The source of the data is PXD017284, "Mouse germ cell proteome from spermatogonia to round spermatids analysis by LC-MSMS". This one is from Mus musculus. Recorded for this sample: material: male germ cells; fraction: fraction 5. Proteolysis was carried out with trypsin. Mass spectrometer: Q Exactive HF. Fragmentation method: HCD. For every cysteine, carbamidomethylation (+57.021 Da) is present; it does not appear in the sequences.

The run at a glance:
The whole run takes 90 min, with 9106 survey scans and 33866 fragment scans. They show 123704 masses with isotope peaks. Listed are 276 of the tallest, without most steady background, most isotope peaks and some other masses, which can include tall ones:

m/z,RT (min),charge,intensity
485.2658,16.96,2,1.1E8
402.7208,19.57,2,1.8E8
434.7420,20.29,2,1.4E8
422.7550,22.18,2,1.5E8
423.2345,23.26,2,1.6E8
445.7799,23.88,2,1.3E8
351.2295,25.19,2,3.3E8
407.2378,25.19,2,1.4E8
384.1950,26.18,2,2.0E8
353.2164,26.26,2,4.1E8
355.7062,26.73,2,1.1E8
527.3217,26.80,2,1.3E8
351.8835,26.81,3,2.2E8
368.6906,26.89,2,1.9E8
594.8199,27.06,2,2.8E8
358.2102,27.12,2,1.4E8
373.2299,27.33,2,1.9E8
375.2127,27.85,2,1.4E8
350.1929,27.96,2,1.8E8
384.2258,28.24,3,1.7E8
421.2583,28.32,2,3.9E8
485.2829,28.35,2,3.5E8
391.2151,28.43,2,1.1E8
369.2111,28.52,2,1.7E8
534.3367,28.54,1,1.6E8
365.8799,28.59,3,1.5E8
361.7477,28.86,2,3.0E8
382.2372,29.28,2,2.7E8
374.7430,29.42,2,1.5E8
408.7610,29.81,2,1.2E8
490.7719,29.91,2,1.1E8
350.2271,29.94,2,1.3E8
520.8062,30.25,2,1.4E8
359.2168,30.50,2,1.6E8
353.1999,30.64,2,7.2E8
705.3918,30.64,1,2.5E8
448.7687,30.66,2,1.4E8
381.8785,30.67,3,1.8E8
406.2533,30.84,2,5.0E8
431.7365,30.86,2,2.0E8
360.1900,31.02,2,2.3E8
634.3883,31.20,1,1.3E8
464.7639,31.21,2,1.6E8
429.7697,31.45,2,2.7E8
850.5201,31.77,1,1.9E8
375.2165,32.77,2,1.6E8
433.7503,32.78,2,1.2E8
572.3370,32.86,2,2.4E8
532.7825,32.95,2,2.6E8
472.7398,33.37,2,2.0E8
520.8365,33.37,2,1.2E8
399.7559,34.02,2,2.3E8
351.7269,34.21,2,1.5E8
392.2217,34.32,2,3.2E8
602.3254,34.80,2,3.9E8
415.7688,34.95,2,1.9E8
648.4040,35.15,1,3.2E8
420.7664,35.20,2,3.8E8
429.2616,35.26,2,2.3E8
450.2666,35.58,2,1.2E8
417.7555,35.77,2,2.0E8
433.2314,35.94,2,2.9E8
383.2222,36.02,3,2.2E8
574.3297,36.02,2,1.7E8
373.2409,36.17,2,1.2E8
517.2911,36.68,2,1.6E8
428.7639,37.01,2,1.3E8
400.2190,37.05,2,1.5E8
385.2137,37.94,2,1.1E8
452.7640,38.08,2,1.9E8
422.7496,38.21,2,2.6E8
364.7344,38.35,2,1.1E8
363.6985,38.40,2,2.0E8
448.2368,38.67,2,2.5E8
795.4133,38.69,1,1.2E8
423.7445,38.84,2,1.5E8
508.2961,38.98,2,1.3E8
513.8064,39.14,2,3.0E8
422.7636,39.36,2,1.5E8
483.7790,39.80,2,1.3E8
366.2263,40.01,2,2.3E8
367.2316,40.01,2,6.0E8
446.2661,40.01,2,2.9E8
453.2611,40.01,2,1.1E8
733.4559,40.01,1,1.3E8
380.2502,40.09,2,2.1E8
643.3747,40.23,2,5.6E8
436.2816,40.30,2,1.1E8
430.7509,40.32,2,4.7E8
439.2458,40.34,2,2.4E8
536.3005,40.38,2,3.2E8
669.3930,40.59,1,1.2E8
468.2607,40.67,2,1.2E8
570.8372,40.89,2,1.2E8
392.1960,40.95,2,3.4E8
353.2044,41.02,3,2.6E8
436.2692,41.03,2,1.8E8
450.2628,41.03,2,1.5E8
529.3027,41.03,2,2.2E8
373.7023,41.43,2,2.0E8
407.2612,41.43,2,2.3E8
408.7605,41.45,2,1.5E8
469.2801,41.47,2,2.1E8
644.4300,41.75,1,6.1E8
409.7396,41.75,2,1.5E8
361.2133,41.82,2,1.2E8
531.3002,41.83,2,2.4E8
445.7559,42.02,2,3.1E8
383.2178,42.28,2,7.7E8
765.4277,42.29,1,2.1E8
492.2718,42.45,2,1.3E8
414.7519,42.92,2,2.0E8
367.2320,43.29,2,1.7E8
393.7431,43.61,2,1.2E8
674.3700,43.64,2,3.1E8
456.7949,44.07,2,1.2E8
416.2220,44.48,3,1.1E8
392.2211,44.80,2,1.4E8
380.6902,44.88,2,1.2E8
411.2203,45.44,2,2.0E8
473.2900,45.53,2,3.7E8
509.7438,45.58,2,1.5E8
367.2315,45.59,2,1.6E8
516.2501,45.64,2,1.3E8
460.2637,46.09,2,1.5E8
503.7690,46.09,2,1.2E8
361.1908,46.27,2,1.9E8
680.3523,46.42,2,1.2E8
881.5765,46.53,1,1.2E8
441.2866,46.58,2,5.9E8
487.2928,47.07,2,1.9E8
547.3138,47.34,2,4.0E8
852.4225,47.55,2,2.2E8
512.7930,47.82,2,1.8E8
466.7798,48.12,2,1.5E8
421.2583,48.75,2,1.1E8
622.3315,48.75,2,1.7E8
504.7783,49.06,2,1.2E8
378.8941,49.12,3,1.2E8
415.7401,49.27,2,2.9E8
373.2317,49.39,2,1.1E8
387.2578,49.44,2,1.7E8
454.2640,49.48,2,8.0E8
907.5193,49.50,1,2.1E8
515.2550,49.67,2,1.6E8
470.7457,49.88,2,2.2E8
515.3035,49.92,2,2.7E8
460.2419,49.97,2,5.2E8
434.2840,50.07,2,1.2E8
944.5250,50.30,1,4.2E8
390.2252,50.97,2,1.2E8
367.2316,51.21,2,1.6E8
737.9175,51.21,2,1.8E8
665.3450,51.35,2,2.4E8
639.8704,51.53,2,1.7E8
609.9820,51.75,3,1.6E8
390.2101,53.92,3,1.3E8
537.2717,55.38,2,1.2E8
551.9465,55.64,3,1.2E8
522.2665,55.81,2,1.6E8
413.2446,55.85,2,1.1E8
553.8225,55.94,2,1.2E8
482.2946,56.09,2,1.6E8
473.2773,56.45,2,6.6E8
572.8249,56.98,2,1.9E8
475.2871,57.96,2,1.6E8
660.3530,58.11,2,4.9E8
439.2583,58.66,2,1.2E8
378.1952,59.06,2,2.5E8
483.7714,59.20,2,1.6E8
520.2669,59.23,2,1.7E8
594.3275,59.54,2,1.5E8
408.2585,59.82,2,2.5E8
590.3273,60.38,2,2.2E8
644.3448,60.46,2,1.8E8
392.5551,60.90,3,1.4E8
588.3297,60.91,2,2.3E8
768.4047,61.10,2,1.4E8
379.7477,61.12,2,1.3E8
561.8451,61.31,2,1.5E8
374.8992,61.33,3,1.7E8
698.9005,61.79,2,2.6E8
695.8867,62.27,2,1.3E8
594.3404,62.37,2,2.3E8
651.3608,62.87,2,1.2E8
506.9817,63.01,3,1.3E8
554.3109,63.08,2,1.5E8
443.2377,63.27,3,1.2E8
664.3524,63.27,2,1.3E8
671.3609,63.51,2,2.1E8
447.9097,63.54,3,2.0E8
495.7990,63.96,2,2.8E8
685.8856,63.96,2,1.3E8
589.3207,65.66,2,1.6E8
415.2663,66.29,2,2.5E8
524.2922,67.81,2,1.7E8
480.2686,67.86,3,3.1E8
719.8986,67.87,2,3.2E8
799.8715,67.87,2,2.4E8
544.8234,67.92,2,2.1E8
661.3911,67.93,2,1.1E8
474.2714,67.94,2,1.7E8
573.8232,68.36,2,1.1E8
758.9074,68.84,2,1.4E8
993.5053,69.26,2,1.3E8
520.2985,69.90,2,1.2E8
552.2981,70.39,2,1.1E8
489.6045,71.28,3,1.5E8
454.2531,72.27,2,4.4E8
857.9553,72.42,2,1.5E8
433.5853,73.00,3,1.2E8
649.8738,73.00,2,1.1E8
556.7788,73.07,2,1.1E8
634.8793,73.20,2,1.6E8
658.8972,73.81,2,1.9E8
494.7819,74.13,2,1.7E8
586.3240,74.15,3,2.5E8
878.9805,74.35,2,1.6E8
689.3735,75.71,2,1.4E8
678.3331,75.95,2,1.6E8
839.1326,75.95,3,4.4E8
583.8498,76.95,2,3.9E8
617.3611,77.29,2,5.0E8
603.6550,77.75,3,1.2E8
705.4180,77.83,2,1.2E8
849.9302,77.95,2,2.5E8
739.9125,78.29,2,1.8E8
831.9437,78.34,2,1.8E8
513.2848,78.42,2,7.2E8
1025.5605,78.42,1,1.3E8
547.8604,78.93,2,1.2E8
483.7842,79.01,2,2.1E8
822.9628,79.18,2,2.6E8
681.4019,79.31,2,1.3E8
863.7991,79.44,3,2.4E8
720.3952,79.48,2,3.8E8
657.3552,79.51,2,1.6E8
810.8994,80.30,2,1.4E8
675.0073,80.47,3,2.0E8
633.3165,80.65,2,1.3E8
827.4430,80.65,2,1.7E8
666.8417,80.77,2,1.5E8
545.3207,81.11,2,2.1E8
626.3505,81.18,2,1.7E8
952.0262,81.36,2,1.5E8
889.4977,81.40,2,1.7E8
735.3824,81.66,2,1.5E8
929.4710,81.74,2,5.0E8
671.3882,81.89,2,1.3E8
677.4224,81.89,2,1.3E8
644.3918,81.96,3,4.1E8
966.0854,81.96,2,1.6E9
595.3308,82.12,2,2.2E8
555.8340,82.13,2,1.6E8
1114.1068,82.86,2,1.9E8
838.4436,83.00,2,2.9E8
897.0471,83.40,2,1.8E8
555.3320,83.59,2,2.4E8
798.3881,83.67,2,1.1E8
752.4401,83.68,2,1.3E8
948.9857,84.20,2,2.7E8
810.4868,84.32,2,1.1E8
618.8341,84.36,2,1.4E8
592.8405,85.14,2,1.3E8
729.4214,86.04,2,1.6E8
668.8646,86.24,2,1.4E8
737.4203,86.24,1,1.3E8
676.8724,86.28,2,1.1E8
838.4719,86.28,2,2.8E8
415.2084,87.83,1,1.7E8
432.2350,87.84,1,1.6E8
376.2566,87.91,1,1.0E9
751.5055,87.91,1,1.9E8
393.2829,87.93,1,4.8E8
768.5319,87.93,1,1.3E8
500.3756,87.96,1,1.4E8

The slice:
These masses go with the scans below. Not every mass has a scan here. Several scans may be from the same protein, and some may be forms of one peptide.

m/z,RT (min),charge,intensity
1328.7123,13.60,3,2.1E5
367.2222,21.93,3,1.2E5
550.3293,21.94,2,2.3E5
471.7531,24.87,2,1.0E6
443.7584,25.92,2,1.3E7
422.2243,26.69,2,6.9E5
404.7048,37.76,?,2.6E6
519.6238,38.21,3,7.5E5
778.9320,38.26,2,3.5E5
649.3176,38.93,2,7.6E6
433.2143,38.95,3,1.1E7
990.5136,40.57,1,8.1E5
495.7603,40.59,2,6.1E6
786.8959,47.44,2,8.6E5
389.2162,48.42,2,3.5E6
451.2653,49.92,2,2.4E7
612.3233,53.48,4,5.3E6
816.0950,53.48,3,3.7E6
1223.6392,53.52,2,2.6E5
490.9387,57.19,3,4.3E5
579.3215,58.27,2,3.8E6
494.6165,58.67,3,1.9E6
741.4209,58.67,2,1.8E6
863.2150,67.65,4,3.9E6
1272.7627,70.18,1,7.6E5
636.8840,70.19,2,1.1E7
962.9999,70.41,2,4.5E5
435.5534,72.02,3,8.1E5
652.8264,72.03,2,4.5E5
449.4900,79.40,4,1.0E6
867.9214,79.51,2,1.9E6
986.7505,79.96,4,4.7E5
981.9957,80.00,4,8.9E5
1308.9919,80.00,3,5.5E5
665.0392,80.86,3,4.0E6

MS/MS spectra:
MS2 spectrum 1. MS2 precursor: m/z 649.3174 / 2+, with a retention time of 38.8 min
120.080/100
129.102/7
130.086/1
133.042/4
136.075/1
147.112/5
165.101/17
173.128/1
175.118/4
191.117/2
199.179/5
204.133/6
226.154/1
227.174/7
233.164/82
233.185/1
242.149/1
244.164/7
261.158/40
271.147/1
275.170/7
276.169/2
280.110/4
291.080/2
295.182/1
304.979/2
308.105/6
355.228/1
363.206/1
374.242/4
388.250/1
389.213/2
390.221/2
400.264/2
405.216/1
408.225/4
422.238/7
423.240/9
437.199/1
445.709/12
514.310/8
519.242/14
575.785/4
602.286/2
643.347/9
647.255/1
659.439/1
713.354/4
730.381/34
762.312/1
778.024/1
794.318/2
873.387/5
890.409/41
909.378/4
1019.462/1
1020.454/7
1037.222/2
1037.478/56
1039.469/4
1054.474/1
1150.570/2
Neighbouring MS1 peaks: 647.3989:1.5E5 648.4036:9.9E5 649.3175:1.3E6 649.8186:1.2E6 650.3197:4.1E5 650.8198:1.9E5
Sequences that fit:
1) FLFCSENRPK 99%
Matched peaks: 120.080 F immonium, 233.164 a2, 1037.478 y8, 890.409 y7, 261.158 b2, 730.381 y6, 519.242 y8++, 445.709 y7++, 643.347 y5, 514.310 y4, 1020.454 y8-NH3, 129.102 y1-H2O, 244.164 y2, 308.105 int(FC), 873.387 y7-NH3, 147.112 y1, 280.110 int(FC-CO), 713.354 y6-NH3, 408.225 b3, 575.785 y9++, 133.042 C(cam) immonium, 1150.570 y9, 400.264 y3, 390.221 b3-H2O, 130.086 y1-NH3, 1054.474 b8, 1019.462 y8-H2O, 271.147 int(NR), 226.154 y2-H2O, 437.199 y7-NH3++

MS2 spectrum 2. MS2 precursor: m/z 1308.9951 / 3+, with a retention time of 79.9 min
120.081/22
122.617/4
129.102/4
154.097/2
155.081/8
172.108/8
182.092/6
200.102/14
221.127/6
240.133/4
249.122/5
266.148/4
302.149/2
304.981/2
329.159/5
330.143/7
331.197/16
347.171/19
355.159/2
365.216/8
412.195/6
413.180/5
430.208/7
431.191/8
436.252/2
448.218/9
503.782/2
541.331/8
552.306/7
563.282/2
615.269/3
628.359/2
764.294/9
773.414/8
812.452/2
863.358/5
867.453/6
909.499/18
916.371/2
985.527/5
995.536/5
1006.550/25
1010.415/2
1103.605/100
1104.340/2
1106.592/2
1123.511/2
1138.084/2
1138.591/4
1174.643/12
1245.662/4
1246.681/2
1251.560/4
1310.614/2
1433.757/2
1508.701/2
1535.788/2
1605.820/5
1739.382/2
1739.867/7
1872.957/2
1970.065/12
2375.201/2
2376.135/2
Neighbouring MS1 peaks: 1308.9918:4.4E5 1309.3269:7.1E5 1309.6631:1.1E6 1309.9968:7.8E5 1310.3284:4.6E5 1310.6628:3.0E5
Sequences that fit:
1) QAFTPSSTMMEVFLQEKPPAVATSTAAPPPPSSPLPSK 90%
Matched peaks: 1103.605 y11, 1006.550 y10, 120.081 F immonium, 347.171 b3, 909.499 y9, 331.197 y3, 200.102 b2, 1174.643 y12, 1970.065 y21, 448.218 b4, 431.191 b4-NH3, 172.108 a2, 365.216 int(PPAV), 541.331 y5, 430.208 b4-H2O, 552.306 y11++, 330.143 b3-NH3, 182.092 b2-H2O, 221.127 int(FT-CO), 249.122 int(FT), 329.159 b3-H2O, 985.527 y21++, 1245.662 y13, 129.102 y1-H2O, 240.133 int(AAP), 266.148 int(PPA), 615.269 b6-NH3, 563.282 int(PPPPSS), 503.782 y10++, 628.359 y6, 812.452 y8, 1433.757 y15, 1739.382 y34++, 436.252 int(PPAVA)

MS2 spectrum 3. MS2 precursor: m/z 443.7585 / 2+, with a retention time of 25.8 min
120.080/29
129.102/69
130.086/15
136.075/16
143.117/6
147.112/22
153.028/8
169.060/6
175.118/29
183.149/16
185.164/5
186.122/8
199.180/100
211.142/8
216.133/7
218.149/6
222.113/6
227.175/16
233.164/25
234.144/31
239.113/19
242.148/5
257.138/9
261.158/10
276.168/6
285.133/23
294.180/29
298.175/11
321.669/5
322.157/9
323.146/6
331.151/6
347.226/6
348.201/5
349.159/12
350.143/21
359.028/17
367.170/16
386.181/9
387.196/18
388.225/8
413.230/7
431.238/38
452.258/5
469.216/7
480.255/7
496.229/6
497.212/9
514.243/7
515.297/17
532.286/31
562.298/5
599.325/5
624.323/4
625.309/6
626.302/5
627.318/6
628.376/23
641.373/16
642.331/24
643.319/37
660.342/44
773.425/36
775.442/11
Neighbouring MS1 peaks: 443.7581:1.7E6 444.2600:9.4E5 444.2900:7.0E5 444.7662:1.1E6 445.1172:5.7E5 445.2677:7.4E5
Sequences that fit:
1) LLQTHFK 99%
Matched peaks: 199.180 a2, 129.102 y1-H2O, 660.342 y5, 431.238 y3, 643.319 y5-NH3, 773.425 y6, 532.286 y4, 294.180 y2, 120.080 F immonium, 642.331 y5-H2O, 285.133 int(HF), 147.112 y1, 239.113 int(TH), 367.170 int(QTH), 227.175 b2, 130.086 y1-NH3, 349.159 int(QTH-H2O), 386.181 int(THF), 257.138 int(HF-CO), 413.230 y3-H2O, 480.255 int(LQTH), 276.168 y2-H2O, 242.148 int(LQ), 321.669 y5-H2O++

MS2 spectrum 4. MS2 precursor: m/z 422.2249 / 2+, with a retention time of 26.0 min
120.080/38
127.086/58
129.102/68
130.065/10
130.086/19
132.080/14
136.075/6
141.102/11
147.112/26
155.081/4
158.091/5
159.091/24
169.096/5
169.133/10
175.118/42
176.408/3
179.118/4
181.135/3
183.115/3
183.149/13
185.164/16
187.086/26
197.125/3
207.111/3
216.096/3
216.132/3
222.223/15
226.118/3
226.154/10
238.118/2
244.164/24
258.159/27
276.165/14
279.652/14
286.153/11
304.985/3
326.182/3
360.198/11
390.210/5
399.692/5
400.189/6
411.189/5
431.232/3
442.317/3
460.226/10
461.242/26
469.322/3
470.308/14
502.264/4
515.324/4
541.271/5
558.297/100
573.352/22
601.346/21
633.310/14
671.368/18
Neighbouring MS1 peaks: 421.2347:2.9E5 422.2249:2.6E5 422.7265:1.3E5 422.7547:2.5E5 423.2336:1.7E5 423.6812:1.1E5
Sequences that fit:
1) VWPASQR 90%
Matched peaks: 558.297 y5, 175.118 y1, 258.159 a2, 461.242 y4, 159.091 W immonium, 279.652 y5++, 286.153 b2, 541.271 b5, 390.210 y3, 158.091 y1-NH3

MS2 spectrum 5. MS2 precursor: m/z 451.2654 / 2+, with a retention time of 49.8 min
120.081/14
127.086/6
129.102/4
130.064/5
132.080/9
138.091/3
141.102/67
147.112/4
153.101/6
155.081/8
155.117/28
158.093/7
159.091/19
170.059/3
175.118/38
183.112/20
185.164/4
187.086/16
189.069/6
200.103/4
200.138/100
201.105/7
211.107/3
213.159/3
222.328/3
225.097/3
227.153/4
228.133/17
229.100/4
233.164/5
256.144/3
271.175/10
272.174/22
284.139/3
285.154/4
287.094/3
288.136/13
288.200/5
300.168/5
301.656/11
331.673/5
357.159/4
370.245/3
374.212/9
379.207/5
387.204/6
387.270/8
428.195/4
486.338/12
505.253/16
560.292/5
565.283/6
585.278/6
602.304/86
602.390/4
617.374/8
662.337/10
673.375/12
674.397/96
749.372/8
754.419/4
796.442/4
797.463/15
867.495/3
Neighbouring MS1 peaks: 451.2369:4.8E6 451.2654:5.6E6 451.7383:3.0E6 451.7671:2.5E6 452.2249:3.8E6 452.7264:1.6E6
Sequences that fit:
1) NIGMVVIR 99%
Matched peaks: 200.138 a2, 674.397 y6, 175.118 y1, 228.133 b2, 288.136 int(GMV), 486.338 y4, 271.175 y2-NH3, 387.270 y3, 617.374 y5, 158.093 y1-NH3, 387.204 int(GMVV), 288.200 y2, 285.154 b3, 211.107 b2-NH3, 370.245 y3-NH3

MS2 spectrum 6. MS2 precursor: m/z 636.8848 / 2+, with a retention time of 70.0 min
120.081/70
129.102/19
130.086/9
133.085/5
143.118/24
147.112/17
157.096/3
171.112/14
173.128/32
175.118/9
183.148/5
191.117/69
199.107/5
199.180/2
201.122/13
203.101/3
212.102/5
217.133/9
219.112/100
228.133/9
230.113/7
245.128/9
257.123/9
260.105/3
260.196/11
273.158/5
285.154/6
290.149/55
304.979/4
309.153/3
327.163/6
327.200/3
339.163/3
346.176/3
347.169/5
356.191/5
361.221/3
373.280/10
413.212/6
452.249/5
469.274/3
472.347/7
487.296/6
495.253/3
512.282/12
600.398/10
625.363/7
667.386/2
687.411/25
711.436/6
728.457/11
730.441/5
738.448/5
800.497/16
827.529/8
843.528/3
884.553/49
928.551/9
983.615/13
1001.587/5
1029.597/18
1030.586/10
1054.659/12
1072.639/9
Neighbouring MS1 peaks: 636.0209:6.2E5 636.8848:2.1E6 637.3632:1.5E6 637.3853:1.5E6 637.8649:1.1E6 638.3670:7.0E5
Sequences that fit:
1) AFAVGVQQVLLK 99%
Matched peaks: 219.112 b2, 120.081 F immonium, 191.117 a2, 290.149 b3, 884.553 y8, 143.118 int(AV-CO), 129.102 y1-H2O, 147.112 y1, 171.112 int(AV), 983.615 y9, 1054.659 y10, 260.196 y2, 728.457 y6, 373.280 y3, 130.086 y1-NH3, 228.133 int(VQ), 257.123 int(QQ), 827.529 y7, 472.347 y4, 711.436 y6-NH3, 413.212 int(GVQQ), 285.154 int(GVQ), 356.191 int(VQQ), 327.200 int(AVGV), 469.274 int(QQVL), 157.096 int(VG)
Probable second peptide in the scan: FPTQISLAQLR (2+), giving 175.118 y1, 245.128 b2, 346.176 b3, 487.296 y4, 687.411 y6, 800.497 y7, 928.551 y8, 1029.597 y9

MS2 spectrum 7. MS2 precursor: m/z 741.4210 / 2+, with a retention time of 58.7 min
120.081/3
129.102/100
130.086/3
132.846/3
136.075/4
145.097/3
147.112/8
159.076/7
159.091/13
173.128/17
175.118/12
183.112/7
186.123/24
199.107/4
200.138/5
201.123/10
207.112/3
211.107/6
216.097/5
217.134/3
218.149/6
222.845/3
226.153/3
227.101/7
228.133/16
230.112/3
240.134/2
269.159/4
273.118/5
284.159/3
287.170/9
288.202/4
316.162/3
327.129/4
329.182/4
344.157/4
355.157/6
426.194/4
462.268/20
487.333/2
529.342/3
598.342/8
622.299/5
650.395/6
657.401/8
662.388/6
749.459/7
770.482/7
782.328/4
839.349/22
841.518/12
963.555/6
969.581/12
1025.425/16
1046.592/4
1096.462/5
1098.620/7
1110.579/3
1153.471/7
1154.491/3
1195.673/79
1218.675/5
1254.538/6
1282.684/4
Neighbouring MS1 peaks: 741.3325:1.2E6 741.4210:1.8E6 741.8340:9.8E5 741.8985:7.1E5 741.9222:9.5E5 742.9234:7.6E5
Sequences that fit:
1) TGKPEQAIQQLLR 99%
Matched peaks: 1195.673 y10, 175.118 y1, 841.518 y7, 969.581 y8, 287.170 b3, 657.401 y5, 598.342 y10++, 770.482 y6, 1098.620 y9, 159.076 b2, 662.388 y11++, 355.157 int(PEQ), 426.194 int(PEQA), 288.202 y2, 269.159 b3-H2O, 529.342 y4
Probable second peptide in the scan: LNTGAWGCCPFAK (2+), giving 147.112 y1, 218.149 y2, 228.133 b2, 329.182 b3, 462.268 y4, 622.299 y5, 782.328 y6, 839.349 y7, 1025.425 y8, 1096.462 y9, 1254.538 y11

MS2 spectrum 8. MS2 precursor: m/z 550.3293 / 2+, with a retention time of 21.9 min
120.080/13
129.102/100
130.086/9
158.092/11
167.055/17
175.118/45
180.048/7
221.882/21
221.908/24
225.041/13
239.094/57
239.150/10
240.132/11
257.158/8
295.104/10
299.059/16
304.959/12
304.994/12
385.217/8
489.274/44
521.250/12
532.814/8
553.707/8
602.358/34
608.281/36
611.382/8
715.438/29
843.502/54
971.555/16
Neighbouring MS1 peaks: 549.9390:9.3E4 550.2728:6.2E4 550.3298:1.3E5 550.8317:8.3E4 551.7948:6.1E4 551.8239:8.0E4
Sequences that fit:
1) KQQLLATAAR 99%
Matched peaks: 843.502 y8, 175.118 y1, 489.274 y5, 602.358 y6, 715.438 y7, 971.555 y9, 158.092 y1-NH3, 240.132 b2-NH3, 239.150 b2-H2O, 611.382 b5, 385.217 b3, 257.158 b2

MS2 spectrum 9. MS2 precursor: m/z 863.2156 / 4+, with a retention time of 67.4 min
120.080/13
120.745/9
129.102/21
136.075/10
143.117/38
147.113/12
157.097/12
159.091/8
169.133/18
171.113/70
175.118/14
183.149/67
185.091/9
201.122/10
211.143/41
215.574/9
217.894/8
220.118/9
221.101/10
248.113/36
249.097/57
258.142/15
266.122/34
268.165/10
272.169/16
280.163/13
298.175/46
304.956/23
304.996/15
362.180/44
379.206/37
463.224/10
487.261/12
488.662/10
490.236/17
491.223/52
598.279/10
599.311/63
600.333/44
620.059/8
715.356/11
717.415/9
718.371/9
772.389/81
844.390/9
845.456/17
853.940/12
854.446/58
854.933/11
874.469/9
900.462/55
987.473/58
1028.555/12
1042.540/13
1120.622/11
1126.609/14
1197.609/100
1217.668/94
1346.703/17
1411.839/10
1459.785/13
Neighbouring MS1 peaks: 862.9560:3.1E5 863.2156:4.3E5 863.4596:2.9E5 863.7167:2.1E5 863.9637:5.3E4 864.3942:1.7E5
Sequences that fit:
1) VASPLSPTSLTHTSRPPAALAPVPLSQGDLSQPR with an M+1 precursor 90%
Matched peaks: 1197.609 y11, 772.389 y7, 171.113 b2, 599.311 y11++, 987.473 y9, 900.462 y8, 298.175 int(SPL), 600.333 y5, 143.117 a2, 272.169 y2, 258.142 b3, 175.118 y1, 1126.609 b23++, 280.163 int(SPL-H2O), 487.261 y4, 1028.555 b21++, 1120.622 y22-H2O++, 715.356 y6, 598.279 int(PLSQGD), 268.165 int(APV)

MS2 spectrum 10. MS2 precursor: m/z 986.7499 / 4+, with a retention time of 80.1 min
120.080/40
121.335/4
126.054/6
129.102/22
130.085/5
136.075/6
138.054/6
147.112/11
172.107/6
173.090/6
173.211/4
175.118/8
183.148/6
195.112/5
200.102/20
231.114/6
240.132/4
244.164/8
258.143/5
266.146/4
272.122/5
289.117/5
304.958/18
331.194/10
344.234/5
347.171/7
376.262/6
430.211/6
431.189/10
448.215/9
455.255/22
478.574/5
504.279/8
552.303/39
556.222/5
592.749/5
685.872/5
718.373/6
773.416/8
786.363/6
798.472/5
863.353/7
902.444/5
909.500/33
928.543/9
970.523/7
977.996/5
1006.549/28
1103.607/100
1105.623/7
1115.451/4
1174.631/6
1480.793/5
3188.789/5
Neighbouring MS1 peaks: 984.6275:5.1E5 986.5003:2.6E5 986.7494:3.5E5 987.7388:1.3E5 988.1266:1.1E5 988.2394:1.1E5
Sequences that fit:
1) QAFTPSSTM(+15.99)MEVFLQEKPPAVATSTAAPPPPSSPLPSK with an M+3 precursor 30%
2) QAFTPSSTMM(+15.99)EVFLQEKPPAVATSTAAPPPPSSPLPSK with an M+3 precursor 30%
The site of the modification is ambiguous.
Matched peaks (top candidate): 1103.607 y11, 120.080 F immonium, 552.303 y11++, 909.500 y9, 1006.549 y10, 455.255 y9++, 129.102 y1-H2O, 200.102 b2, 147.112 y1, 331.194 y3, 431.189 b4-NH3, 448.215 b4, 347.171 b3, 1174.631 y12, 172.107 a2, 430.211 b4-H2O, 173.090 int(AT), 130.085 y1-NH3, 272.122 int(PSS), 195.112 int(PP), 258.143 int(EK), 240.132 int(AAP)

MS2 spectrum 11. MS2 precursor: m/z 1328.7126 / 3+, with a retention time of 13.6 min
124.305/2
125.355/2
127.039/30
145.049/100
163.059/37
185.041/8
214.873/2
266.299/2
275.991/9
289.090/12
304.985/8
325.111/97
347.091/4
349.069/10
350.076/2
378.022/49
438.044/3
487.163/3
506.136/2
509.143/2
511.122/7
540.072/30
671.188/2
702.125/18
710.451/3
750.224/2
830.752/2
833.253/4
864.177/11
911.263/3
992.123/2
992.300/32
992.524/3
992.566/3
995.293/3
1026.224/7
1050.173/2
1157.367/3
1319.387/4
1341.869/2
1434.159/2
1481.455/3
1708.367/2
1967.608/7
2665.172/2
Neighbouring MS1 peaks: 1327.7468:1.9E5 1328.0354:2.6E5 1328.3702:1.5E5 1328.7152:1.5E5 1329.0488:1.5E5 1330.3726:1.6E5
Sequences that fit: no peptide assigned

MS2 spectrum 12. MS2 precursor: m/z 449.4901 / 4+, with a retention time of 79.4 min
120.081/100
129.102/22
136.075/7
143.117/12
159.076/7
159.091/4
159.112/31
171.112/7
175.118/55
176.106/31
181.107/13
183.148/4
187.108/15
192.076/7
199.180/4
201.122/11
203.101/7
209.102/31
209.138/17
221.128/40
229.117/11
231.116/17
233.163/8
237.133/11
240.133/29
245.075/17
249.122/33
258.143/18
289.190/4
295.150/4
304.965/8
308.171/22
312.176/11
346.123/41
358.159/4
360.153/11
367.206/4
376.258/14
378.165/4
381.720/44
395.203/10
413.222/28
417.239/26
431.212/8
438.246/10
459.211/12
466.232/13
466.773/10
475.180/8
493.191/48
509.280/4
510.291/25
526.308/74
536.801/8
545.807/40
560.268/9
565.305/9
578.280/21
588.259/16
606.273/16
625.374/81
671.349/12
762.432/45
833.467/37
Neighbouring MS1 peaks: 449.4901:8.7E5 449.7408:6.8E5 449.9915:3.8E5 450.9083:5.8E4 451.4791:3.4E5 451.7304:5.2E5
Sequences that fit:
1) FTEDLVASVAHVLTHR 99%
Matched peaks: 120.081 F immonium, 625.374 y5, 526.308 y4, 175.118 y1, 493.191 b4, 762.432 y6, 381.720 y6++, 346.123 int(TED), 221.128 a2, 545.807 y10++, 833.467 y7, 249.122 b2, 176.106 y4+++, 209.102 int(AH), 159.112 int(SV-CO), 240.133 int(VAS-H2O), 413.222 y3, 417.239 y7++, 510.291 y9++, 308.171 int(VAH), 578.280 a5, 258.143 int(VAS), 245.075 int(ED), 209.138 int(HV-CO), 606.273 b5, 588.259 b5-H2O, 187.108 int(SV), 181.107 int(AH-CO), 143.117 int(VA-CO), 360.153 b3-H2O, 229.117 int(DL), 201.122 int(DL-CO), 312.176 y2, 237.133 int(HV), 395.203 int(SVAH), 466.773 y8++, 536.801 y10-H2O++, 475.180 b4-H2O, 159.076 int(AS), 171.112 int(VA), 358.159 int(EDL), 295.150 y2-NH3, 378.165 b3, 509.280 y4-NH3

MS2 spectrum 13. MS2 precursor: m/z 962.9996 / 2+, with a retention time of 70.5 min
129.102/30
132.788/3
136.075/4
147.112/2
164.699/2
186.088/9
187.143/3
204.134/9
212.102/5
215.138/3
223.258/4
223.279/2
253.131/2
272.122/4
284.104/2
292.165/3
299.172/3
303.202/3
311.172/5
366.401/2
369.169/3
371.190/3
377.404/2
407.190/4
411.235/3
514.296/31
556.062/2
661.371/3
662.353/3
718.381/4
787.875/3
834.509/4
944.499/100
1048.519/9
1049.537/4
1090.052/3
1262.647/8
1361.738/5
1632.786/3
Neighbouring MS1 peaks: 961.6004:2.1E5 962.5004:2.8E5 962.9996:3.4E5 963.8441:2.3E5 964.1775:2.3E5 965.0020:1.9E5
Sequences that fit:
1) YKDGVVTIGCIGFPNVGK with an M+1 precursor 99%
Matched peaks: 514.296 y5, 129.102 y1-H2O, 1048.519 y10, 204.134 y2, 1262.647 y12, 311.172 int(PNV), 1361.738 y13, 136.075 Y immonium, 272.122 int(DGV), 407.190 b3, 718.381 y7, 371.190 int(DGVV), 661.371 y6, 662.353 b6, 292.165 b2, 303.202 y3, 147.112 y1

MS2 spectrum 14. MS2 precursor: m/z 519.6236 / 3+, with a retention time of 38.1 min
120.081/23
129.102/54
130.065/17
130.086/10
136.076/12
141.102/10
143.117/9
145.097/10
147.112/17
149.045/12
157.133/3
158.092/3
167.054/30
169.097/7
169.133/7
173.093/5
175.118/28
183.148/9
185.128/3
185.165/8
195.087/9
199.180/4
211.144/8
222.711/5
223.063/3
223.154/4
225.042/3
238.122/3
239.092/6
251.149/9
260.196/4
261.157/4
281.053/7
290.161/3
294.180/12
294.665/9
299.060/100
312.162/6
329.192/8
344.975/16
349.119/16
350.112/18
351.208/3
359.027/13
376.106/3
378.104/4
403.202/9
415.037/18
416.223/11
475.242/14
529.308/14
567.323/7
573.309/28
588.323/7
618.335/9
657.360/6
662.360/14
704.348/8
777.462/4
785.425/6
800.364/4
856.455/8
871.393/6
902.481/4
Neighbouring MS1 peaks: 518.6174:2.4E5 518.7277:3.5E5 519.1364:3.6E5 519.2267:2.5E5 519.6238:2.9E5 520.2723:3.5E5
Sequences that fit:
1) HLSHLLAQQLSPGR 99%
Matched peaks: 175.118 y1, 529.308 y5, 475.242 b4, 416.223 y4, 251.149 b2, 294.665 b5++, 329.192 y3, 856.455 y8, 588.323 b5, 657.360 y6, 312.162 y3-NH3, 785.425 y7, 223.154 a2, 158.092 y1-NH3, 238.122 b4++, 351.208 b6++

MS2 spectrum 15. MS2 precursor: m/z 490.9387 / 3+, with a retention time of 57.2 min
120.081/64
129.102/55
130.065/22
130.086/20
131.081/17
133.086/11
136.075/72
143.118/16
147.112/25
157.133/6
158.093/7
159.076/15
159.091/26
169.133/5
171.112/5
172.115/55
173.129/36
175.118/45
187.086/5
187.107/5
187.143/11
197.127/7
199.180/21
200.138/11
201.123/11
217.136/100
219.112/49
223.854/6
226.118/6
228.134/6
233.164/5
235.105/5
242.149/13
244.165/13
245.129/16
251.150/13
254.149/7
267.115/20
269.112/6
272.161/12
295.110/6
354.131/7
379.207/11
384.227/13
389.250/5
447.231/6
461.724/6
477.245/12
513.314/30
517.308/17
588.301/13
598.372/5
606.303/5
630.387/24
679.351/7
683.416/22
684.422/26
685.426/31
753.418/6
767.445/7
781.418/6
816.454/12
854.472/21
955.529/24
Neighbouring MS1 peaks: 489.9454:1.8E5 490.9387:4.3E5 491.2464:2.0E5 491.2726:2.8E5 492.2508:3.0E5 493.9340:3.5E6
Sequences that fit:
1) MISALTSHLQTLR 99%
Matched peaks: 217.136 a2, 175.118 y1, 630.387 y5, 955.529 y8, 854.472 y7, 517.308 y4, 245.129 b2, 384.227 y6++, 379.207 int(HLQ), 767.445 y6, 158.093 y1-NH3, 389.250 y3

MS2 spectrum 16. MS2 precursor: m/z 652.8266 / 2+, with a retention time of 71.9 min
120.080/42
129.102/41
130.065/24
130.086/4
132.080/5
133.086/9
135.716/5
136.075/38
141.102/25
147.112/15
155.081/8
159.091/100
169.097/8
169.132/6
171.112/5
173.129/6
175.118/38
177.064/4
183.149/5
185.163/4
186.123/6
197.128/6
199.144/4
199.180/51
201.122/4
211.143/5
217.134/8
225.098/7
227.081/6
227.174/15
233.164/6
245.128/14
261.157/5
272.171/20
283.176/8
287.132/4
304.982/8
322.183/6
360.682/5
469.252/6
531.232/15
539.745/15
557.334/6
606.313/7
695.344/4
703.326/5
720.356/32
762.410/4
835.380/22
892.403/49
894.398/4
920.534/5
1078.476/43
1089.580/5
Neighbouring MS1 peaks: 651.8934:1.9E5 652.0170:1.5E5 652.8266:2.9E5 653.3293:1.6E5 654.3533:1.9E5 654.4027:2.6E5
Sequences that fit:
1) ILWGN(+0.98)NHFFR 99%
Matched peaks: 159.091 W immonium, 199.180 a2, 892.403 y7, 1078.476 y8, 120.080 F immonium, 175.118 y1, 720.356 y5, 835.380 y6, 227.174 b2, 531.232 y8-NH3++, 539.745 y8++, 606.313 y4, 469.252 y3, 322.183 y2, 360.682 y5++, 703.326 y5-NH3

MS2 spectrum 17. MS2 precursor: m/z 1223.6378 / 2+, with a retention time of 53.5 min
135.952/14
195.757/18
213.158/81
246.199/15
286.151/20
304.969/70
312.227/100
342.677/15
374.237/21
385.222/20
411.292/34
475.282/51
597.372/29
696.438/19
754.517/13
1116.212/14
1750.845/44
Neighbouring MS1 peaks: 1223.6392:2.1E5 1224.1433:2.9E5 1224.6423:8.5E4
Sequences that fit:
1) IVVVWVGTNNHSHTAEQVTGGIK 90%
Matched peaks: 312.227 b3, 213.158 b2, 475.282 y5, 1750.845 y17, 411.292 b4, 597.372 b5, 374.237 y4, 385.222 int(VVW), 286.151 int(VW), 696.438 b6

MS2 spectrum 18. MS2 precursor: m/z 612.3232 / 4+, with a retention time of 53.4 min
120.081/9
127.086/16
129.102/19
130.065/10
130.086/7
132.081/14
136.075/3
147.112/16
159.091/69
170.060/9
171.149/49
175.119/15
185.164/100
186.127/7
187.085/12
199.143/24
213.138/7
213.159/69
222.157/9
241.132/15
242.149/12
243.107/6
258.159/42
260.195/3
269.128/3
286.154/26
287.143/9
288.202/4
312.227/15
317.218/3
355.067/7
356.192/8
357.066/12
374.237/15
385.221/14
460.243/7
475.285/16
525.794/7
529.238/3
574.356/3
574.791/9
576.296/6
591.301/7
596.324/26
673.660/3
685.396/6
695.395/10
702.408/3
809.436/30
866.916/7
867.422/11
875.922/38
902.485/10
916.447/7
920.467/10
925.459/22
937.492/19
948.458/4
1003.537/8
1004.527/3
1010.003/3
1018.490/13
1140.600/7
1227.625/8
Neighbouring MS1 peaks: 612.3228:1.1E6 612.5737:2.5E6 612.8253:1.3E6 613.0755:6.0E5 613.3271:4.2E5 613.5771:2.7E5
The same neutral mass as scan 17, in a different charge state and at about the same time. Recurring here: that scan's b2, b3, y4 and y5.
Sequences that fit:
1) IVVVWVGTNNHSHTAEQVTGGIK 99%
Matched peaks: 185.164 a2, 213.159 b2, 159.091 W immonium, 171.149 int(VV-CO), 258.159 int(VW-CO), 875.922 y17++, 286.154 int(VW), 199.143 int(VV), 925.459 y18++, 129.102 y1-H2O, 475.285 y5, 147.112 y1, 312.227 b3, 374.237 y4, 385.221 int(VVW), 1018.490 y19++, 867.422 y17-H2O++ iso1, 902.485 y9, 1003.537 y10, 1227.625 y12, 866.916 y17-H2O++, 916.447 y18-H2O++, 1140.600 y11, 130.086 y1-NH3, 702.408 y7, 317.218 y3, 574.356 y6, 260.195 y2

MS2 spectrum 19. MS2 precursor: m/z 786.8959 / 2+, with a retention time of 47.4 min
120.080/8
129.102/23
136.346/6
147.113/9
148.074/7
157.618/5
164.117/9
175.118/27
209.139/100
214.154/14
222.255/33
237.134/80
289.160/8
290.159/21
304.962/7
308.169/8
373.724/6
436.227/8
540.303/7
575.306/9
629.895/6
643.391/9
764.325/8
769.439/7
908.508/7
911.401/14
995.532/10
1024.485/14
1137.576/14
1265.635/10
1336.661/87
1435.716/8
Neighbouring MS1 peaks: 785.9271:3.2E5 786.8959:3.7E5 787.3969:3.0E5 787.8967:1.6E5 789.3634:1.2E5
Sequences that fit:
1) HVAQLLFSSGTCPR 99%
Matched peaks: 209.139 a2, 1336.661 y12, 237.134 b2, 175.118 y1, 290.159 b3-H2O, 1024.485 y9, 911.401 y8, 1137.576 y10, 1265.635 y11, 1435.716 y13, 764.325 y7, 120.080 F immonium, 308.169 b3, 436.227 b4

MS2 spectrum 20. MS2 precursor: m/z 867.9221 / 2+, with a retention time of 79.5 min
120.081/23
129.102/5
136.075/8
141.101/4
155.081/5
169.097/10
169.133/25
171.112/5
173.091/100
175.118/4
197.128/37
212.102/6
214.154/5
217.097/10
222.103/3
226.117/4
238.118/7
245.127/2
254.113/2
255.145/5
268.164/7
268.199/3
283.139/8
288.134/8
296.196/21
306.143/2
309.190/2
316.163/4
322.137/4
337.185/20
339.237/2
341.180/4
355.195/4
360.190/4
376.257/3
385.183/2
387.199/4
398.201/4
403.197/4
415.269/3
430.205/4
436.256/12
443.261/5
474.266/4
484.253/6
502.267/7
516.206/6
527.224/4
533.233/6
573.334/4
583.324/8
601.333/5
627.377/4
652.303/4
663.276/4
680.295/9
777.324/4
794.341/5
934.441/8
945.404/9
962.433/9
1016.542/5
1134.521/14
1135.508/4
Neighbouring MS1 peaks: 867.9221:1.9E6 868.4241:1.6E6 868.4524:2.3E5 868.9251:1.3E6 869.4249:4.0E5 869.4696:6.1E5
Sequences that fit:
1) FSAPVVPSSFNFGGPAPG 90%
Matched peaks: 173.091 y2, 120.081 F immonium, 296.196 int(PVV), 1134.521 y12, 217.097 b2-H2O, 583.324 b6-H2O, 288.134 b3-H2O, 283.139 int(GGPA), 268.164 int(APV), 502.267 b5, 484.253 b5-H2O, 533.233 int(PSSFN), 212.102 int(GGP), 155.081 y2-H2O, 601.333 b6, 355.195 int(SAPV), 226.117 y3-H2O, 398.201 y5, 474.266 a5, 403.197 b4, 341.180 y4, 573.334 a6, 322.137 int(SSF), 385.183 b4-H2O, 306.143 b3

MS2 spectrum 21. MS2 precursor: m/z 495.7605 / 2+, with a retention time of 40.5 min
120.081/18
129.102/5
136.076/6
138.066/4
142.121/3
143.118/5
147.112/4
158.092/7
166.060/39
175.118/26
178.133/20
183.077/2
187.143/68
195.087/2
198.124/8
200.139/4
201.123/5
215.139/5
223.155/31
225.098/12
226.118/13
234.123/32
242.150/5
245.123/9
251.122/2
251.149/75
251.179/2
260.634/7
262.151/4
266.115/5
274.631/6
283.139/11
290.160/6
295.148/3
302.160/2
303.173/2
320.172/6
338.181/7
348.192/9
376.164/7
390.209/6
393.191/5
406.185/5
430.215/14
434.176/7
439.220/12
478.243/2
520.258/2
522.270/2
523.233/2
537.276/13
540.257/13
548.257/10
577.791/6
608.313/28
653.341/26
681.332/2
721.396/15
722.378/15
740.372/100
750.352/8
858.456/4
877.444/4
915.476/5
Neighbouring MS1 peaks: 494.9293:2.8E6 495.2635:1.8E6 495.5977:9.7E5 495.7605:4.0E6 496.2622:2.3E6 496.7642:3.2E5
Sequences that fit:
1) LHSLFMSR 99%
Matched peaks: 740.372 y6, 251.149 b2, 223.155 a2, 175.118 y1, 653.341 y5, 120.081 F immonium, 430.215 y7-H2O++, 540.257 y4, 225.098 int(HS), 439.220 y7++, 348.192 int(SLF), 245.123 y2-NH3, 338.181 b3, 376.164 y3-NH3, 158.092 y1-NH3, 320.172 b3-H2O, 393.191 y3, 201.123 int(SL), 262.151 y2, 523.233 y4-NH3
Probable second peptide in the scan: TLPQGAGHLAFSQR (3+), giving 215.139 b2, 390.209 y3, 537.276 y4, 608.313 y5, 721.396 y6, 858.456 y7, 915.476 y8

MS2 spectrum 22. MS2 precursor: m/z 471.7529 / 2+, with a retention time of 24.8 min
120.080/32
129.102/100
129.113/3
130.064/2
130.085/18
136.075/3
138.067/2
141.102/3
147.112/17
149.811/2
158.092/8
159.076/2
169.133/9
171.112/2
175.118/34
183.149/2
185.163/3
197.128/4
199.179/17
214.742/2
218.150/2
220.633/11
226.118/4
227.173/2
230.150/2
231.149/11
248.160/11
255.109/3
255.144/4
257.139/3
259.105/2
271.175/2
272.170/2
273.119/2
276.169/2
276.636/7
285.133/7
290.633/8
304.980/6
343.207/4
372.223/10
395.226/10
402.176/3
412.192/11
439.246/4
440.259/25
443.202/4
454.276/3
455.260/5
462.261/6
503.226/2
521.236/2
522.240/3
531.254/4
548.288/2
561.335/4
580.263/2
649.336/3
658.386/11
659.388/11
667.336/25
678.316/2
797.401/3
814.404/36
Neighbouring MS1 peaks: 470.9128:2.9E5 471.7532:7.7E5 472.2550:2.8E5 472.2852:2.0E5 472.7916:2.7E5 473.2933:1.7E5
Sequences that fit:
1) KFGTNFTK 99%
Matched peaks: 129.102 y1-H2O, 814.404 y7, 120.080 F immonium, 667.336 y6, 130.085 y1-NH3, 147.112 y1, 248.160 y2, 395.226 y3, 255.144 y4++, 531.254 b5-NH3, 255.109 int(GTN-H2O), 649.336 y6-H2O, 230.150 y2-H2O, 548.288 b5, 276.169 b2, 678.316 b6-NH3, 273.119 int(GTN)
Probable second peptide in the scan: HFTGHATPVSSLR (3+), giving 175.118 y1, 285.133 b2, 443.202 b4, 462.261 y4, 561.335 y5, 580.263 b5, 658.386 y6

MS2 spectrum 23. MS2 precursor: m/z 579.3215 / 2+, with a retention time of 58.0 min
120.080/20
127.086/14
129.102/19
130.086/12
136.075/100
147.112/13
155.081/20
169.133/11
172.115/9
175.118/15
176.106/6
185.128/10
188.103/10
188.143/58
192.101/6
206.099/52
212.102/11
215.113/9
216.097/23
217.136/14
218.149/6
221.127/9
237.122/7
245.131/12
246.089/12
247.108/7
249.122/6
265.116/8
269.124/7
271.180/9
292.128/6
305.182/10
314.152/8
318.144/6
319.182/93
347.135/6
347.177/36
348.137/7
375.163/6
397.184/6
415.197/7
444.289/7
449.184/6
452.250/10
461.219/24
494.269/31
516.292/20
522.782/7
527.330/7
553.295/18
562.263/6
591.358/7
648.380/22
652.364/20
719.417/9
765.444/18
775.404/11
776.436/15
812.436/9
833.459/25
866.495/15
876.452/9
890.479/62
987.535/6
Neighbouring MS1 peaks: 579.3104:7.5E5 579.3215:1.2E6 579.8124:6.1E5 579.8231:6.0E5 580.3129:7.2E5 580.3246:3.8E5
Sequences that fit:
1) LGPGGGAGFGVLR 99%
Matched peaks: 890.479 y10, 494.269 y11++, 833.459 y9, 648.380 y6, 120.080 F immonium, 175.118 y1, 776.436 y8, 212.102 int(GPG), 719.417 y7, 269.124 int(GPGG), 444.289 y4, 522.782 y12++, 591.358 y5, 987.535 y11, 397.184 int(PGGGAG)
Probable second peptide in the scan: GAYTLVTFSAK (2+), giving 147.112 y1, 218.149 y2, 292.128 b3, 305.182 y3, 452.250 y4, 553.295 y5, 652.364 y6, 765.444 y7, 866.495 y8

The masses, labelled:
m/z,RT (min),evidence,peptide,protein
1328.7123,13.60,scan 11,unlabelled,-
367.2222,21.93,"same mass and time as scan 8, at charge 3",KQQLLATAAR,Recql5
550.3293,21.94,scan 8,KQQLLATAAR,Recql5
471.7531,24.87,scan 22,KFGTNFTK,Txndc9
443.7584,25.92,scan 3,LLQTHFK,Sec23ip (or a close relative)
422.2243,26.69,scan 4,VWPASQR,Cert1
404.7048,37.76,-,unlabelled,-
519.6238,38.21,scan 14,HLSHLLAQQLSPGR,Recql5
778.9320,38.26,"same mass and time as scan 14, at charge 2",HLSHLLAQQLSPGR,Recql5
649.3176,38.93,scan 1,FLFCSENRPK,Hmgb2
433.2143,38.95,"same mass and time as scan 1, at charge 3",FLFCSENRPK,Hmgb2
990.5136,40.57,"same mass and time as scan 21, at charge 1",LHSLFMSR,Sec23ip
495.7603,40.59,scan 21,LHSLFMSR,Sec23ip
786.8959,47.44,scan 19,HVAQLLFSSGTCPR,Pus10
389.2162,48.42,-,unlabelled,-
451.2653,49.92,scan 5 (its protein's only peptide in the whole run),NIGMVVIR,Snrpg (rests on one peptide)
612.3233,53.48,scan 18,IVVVWVGTNNHSHTAEQVTGGIK,Pafah1b3
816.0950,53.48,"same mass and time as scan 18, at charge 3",IVVVWVGTNNHSHTAEQVTGGIK,Pafah1b3
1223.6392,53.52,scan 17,IVVVWVGTNNHSHTAEQVTGGIK,Pafah1b3
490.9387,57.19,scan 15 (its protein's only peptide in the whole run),MISALTSHLQTLR,Dop1a (rests on one peptide)
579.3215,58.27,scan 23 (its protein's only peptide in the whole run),LGPGGGAGFGVLR,Phf23 (rests on one peptide)
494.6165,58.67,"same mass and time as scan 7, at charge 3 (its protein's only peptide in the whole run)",TGKPEQAIQQLLR,Smyd4 (rests on one peptide)
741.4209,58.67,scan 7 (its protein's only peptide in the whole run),TGKPEQAIQQLLR,Smyd4 (rests on one peptide)
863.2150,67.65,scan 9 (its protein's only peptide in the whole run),VASPLSPTSLTHTSRPPAALAPVPLSQGDLSQPR with an M+1 precursor,Phf23 (rests on one peptide)
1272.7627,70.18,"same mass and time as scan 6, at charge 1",AFAVGVQQVLLK,Ipo7
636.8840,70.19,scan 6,AFAVGVQQVLLK,Ipo7
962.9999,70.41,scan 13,YKDGVVTIGCIGFPNVGK with an M+1 precursor,Gnl1
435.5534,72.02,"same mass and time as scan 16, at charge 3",ILWGN(+0.98)NHFFR,Kif13b
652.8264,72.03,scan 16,ILWGN(+0.98)NHFFR,Kif13b
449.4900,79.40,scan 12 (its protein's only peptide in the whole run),FTEDLVASVAHVLTHR,Meak7 (rests on one peptide)
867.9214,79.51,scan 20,FSAPVVPSSFNFGGPAPG,Ipo7
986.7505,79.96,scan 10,QAFTPSSTM(+15.99)MEVFLQEKPPAVATSTAAPPPPSSPLPSK with an M+3 precursor (only a guess),"Ubap2l, if the peptide is right"
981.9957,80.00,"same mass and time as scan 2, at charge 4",QAFTPSSTMMEVFLQEKPPAVATSTAAPPPPSSPLPSK,Ubap2l
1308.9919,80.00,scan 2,QAFTPSSTMMEVFLQEKPPAVATSTAAPPPPSSPLPSK,Ubap2l
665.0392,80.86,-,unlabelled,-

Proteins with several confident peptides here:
- Scans 3 and 21: 2 peptides of SEC23-interacting protein (Sec23ip, Q6NZC7). These scans cover residues 474-480 and 558-565 of its 998 residues. 1 of the peptides could also come from a close relative.
- Scans 6 and 20: 2 peptides of Importin-7 (Ipo7, Q9EPL8). These scans cover residues 295-306 and 1019-1036 of its 1038 residues.
- Scans 8 and 14: 2 peptides of ATP-dependent DNA helicase Q5 (Recql5, Q8VID5). These scans cover residues 748-757 and 935-948 of its 982 residues.
- Scans 9 and 23: 2 peptides of PHD finger protein 23 (Phf23, Q8BSN5). These scans cover residues 145-178 and 187-199 of its 401 residues.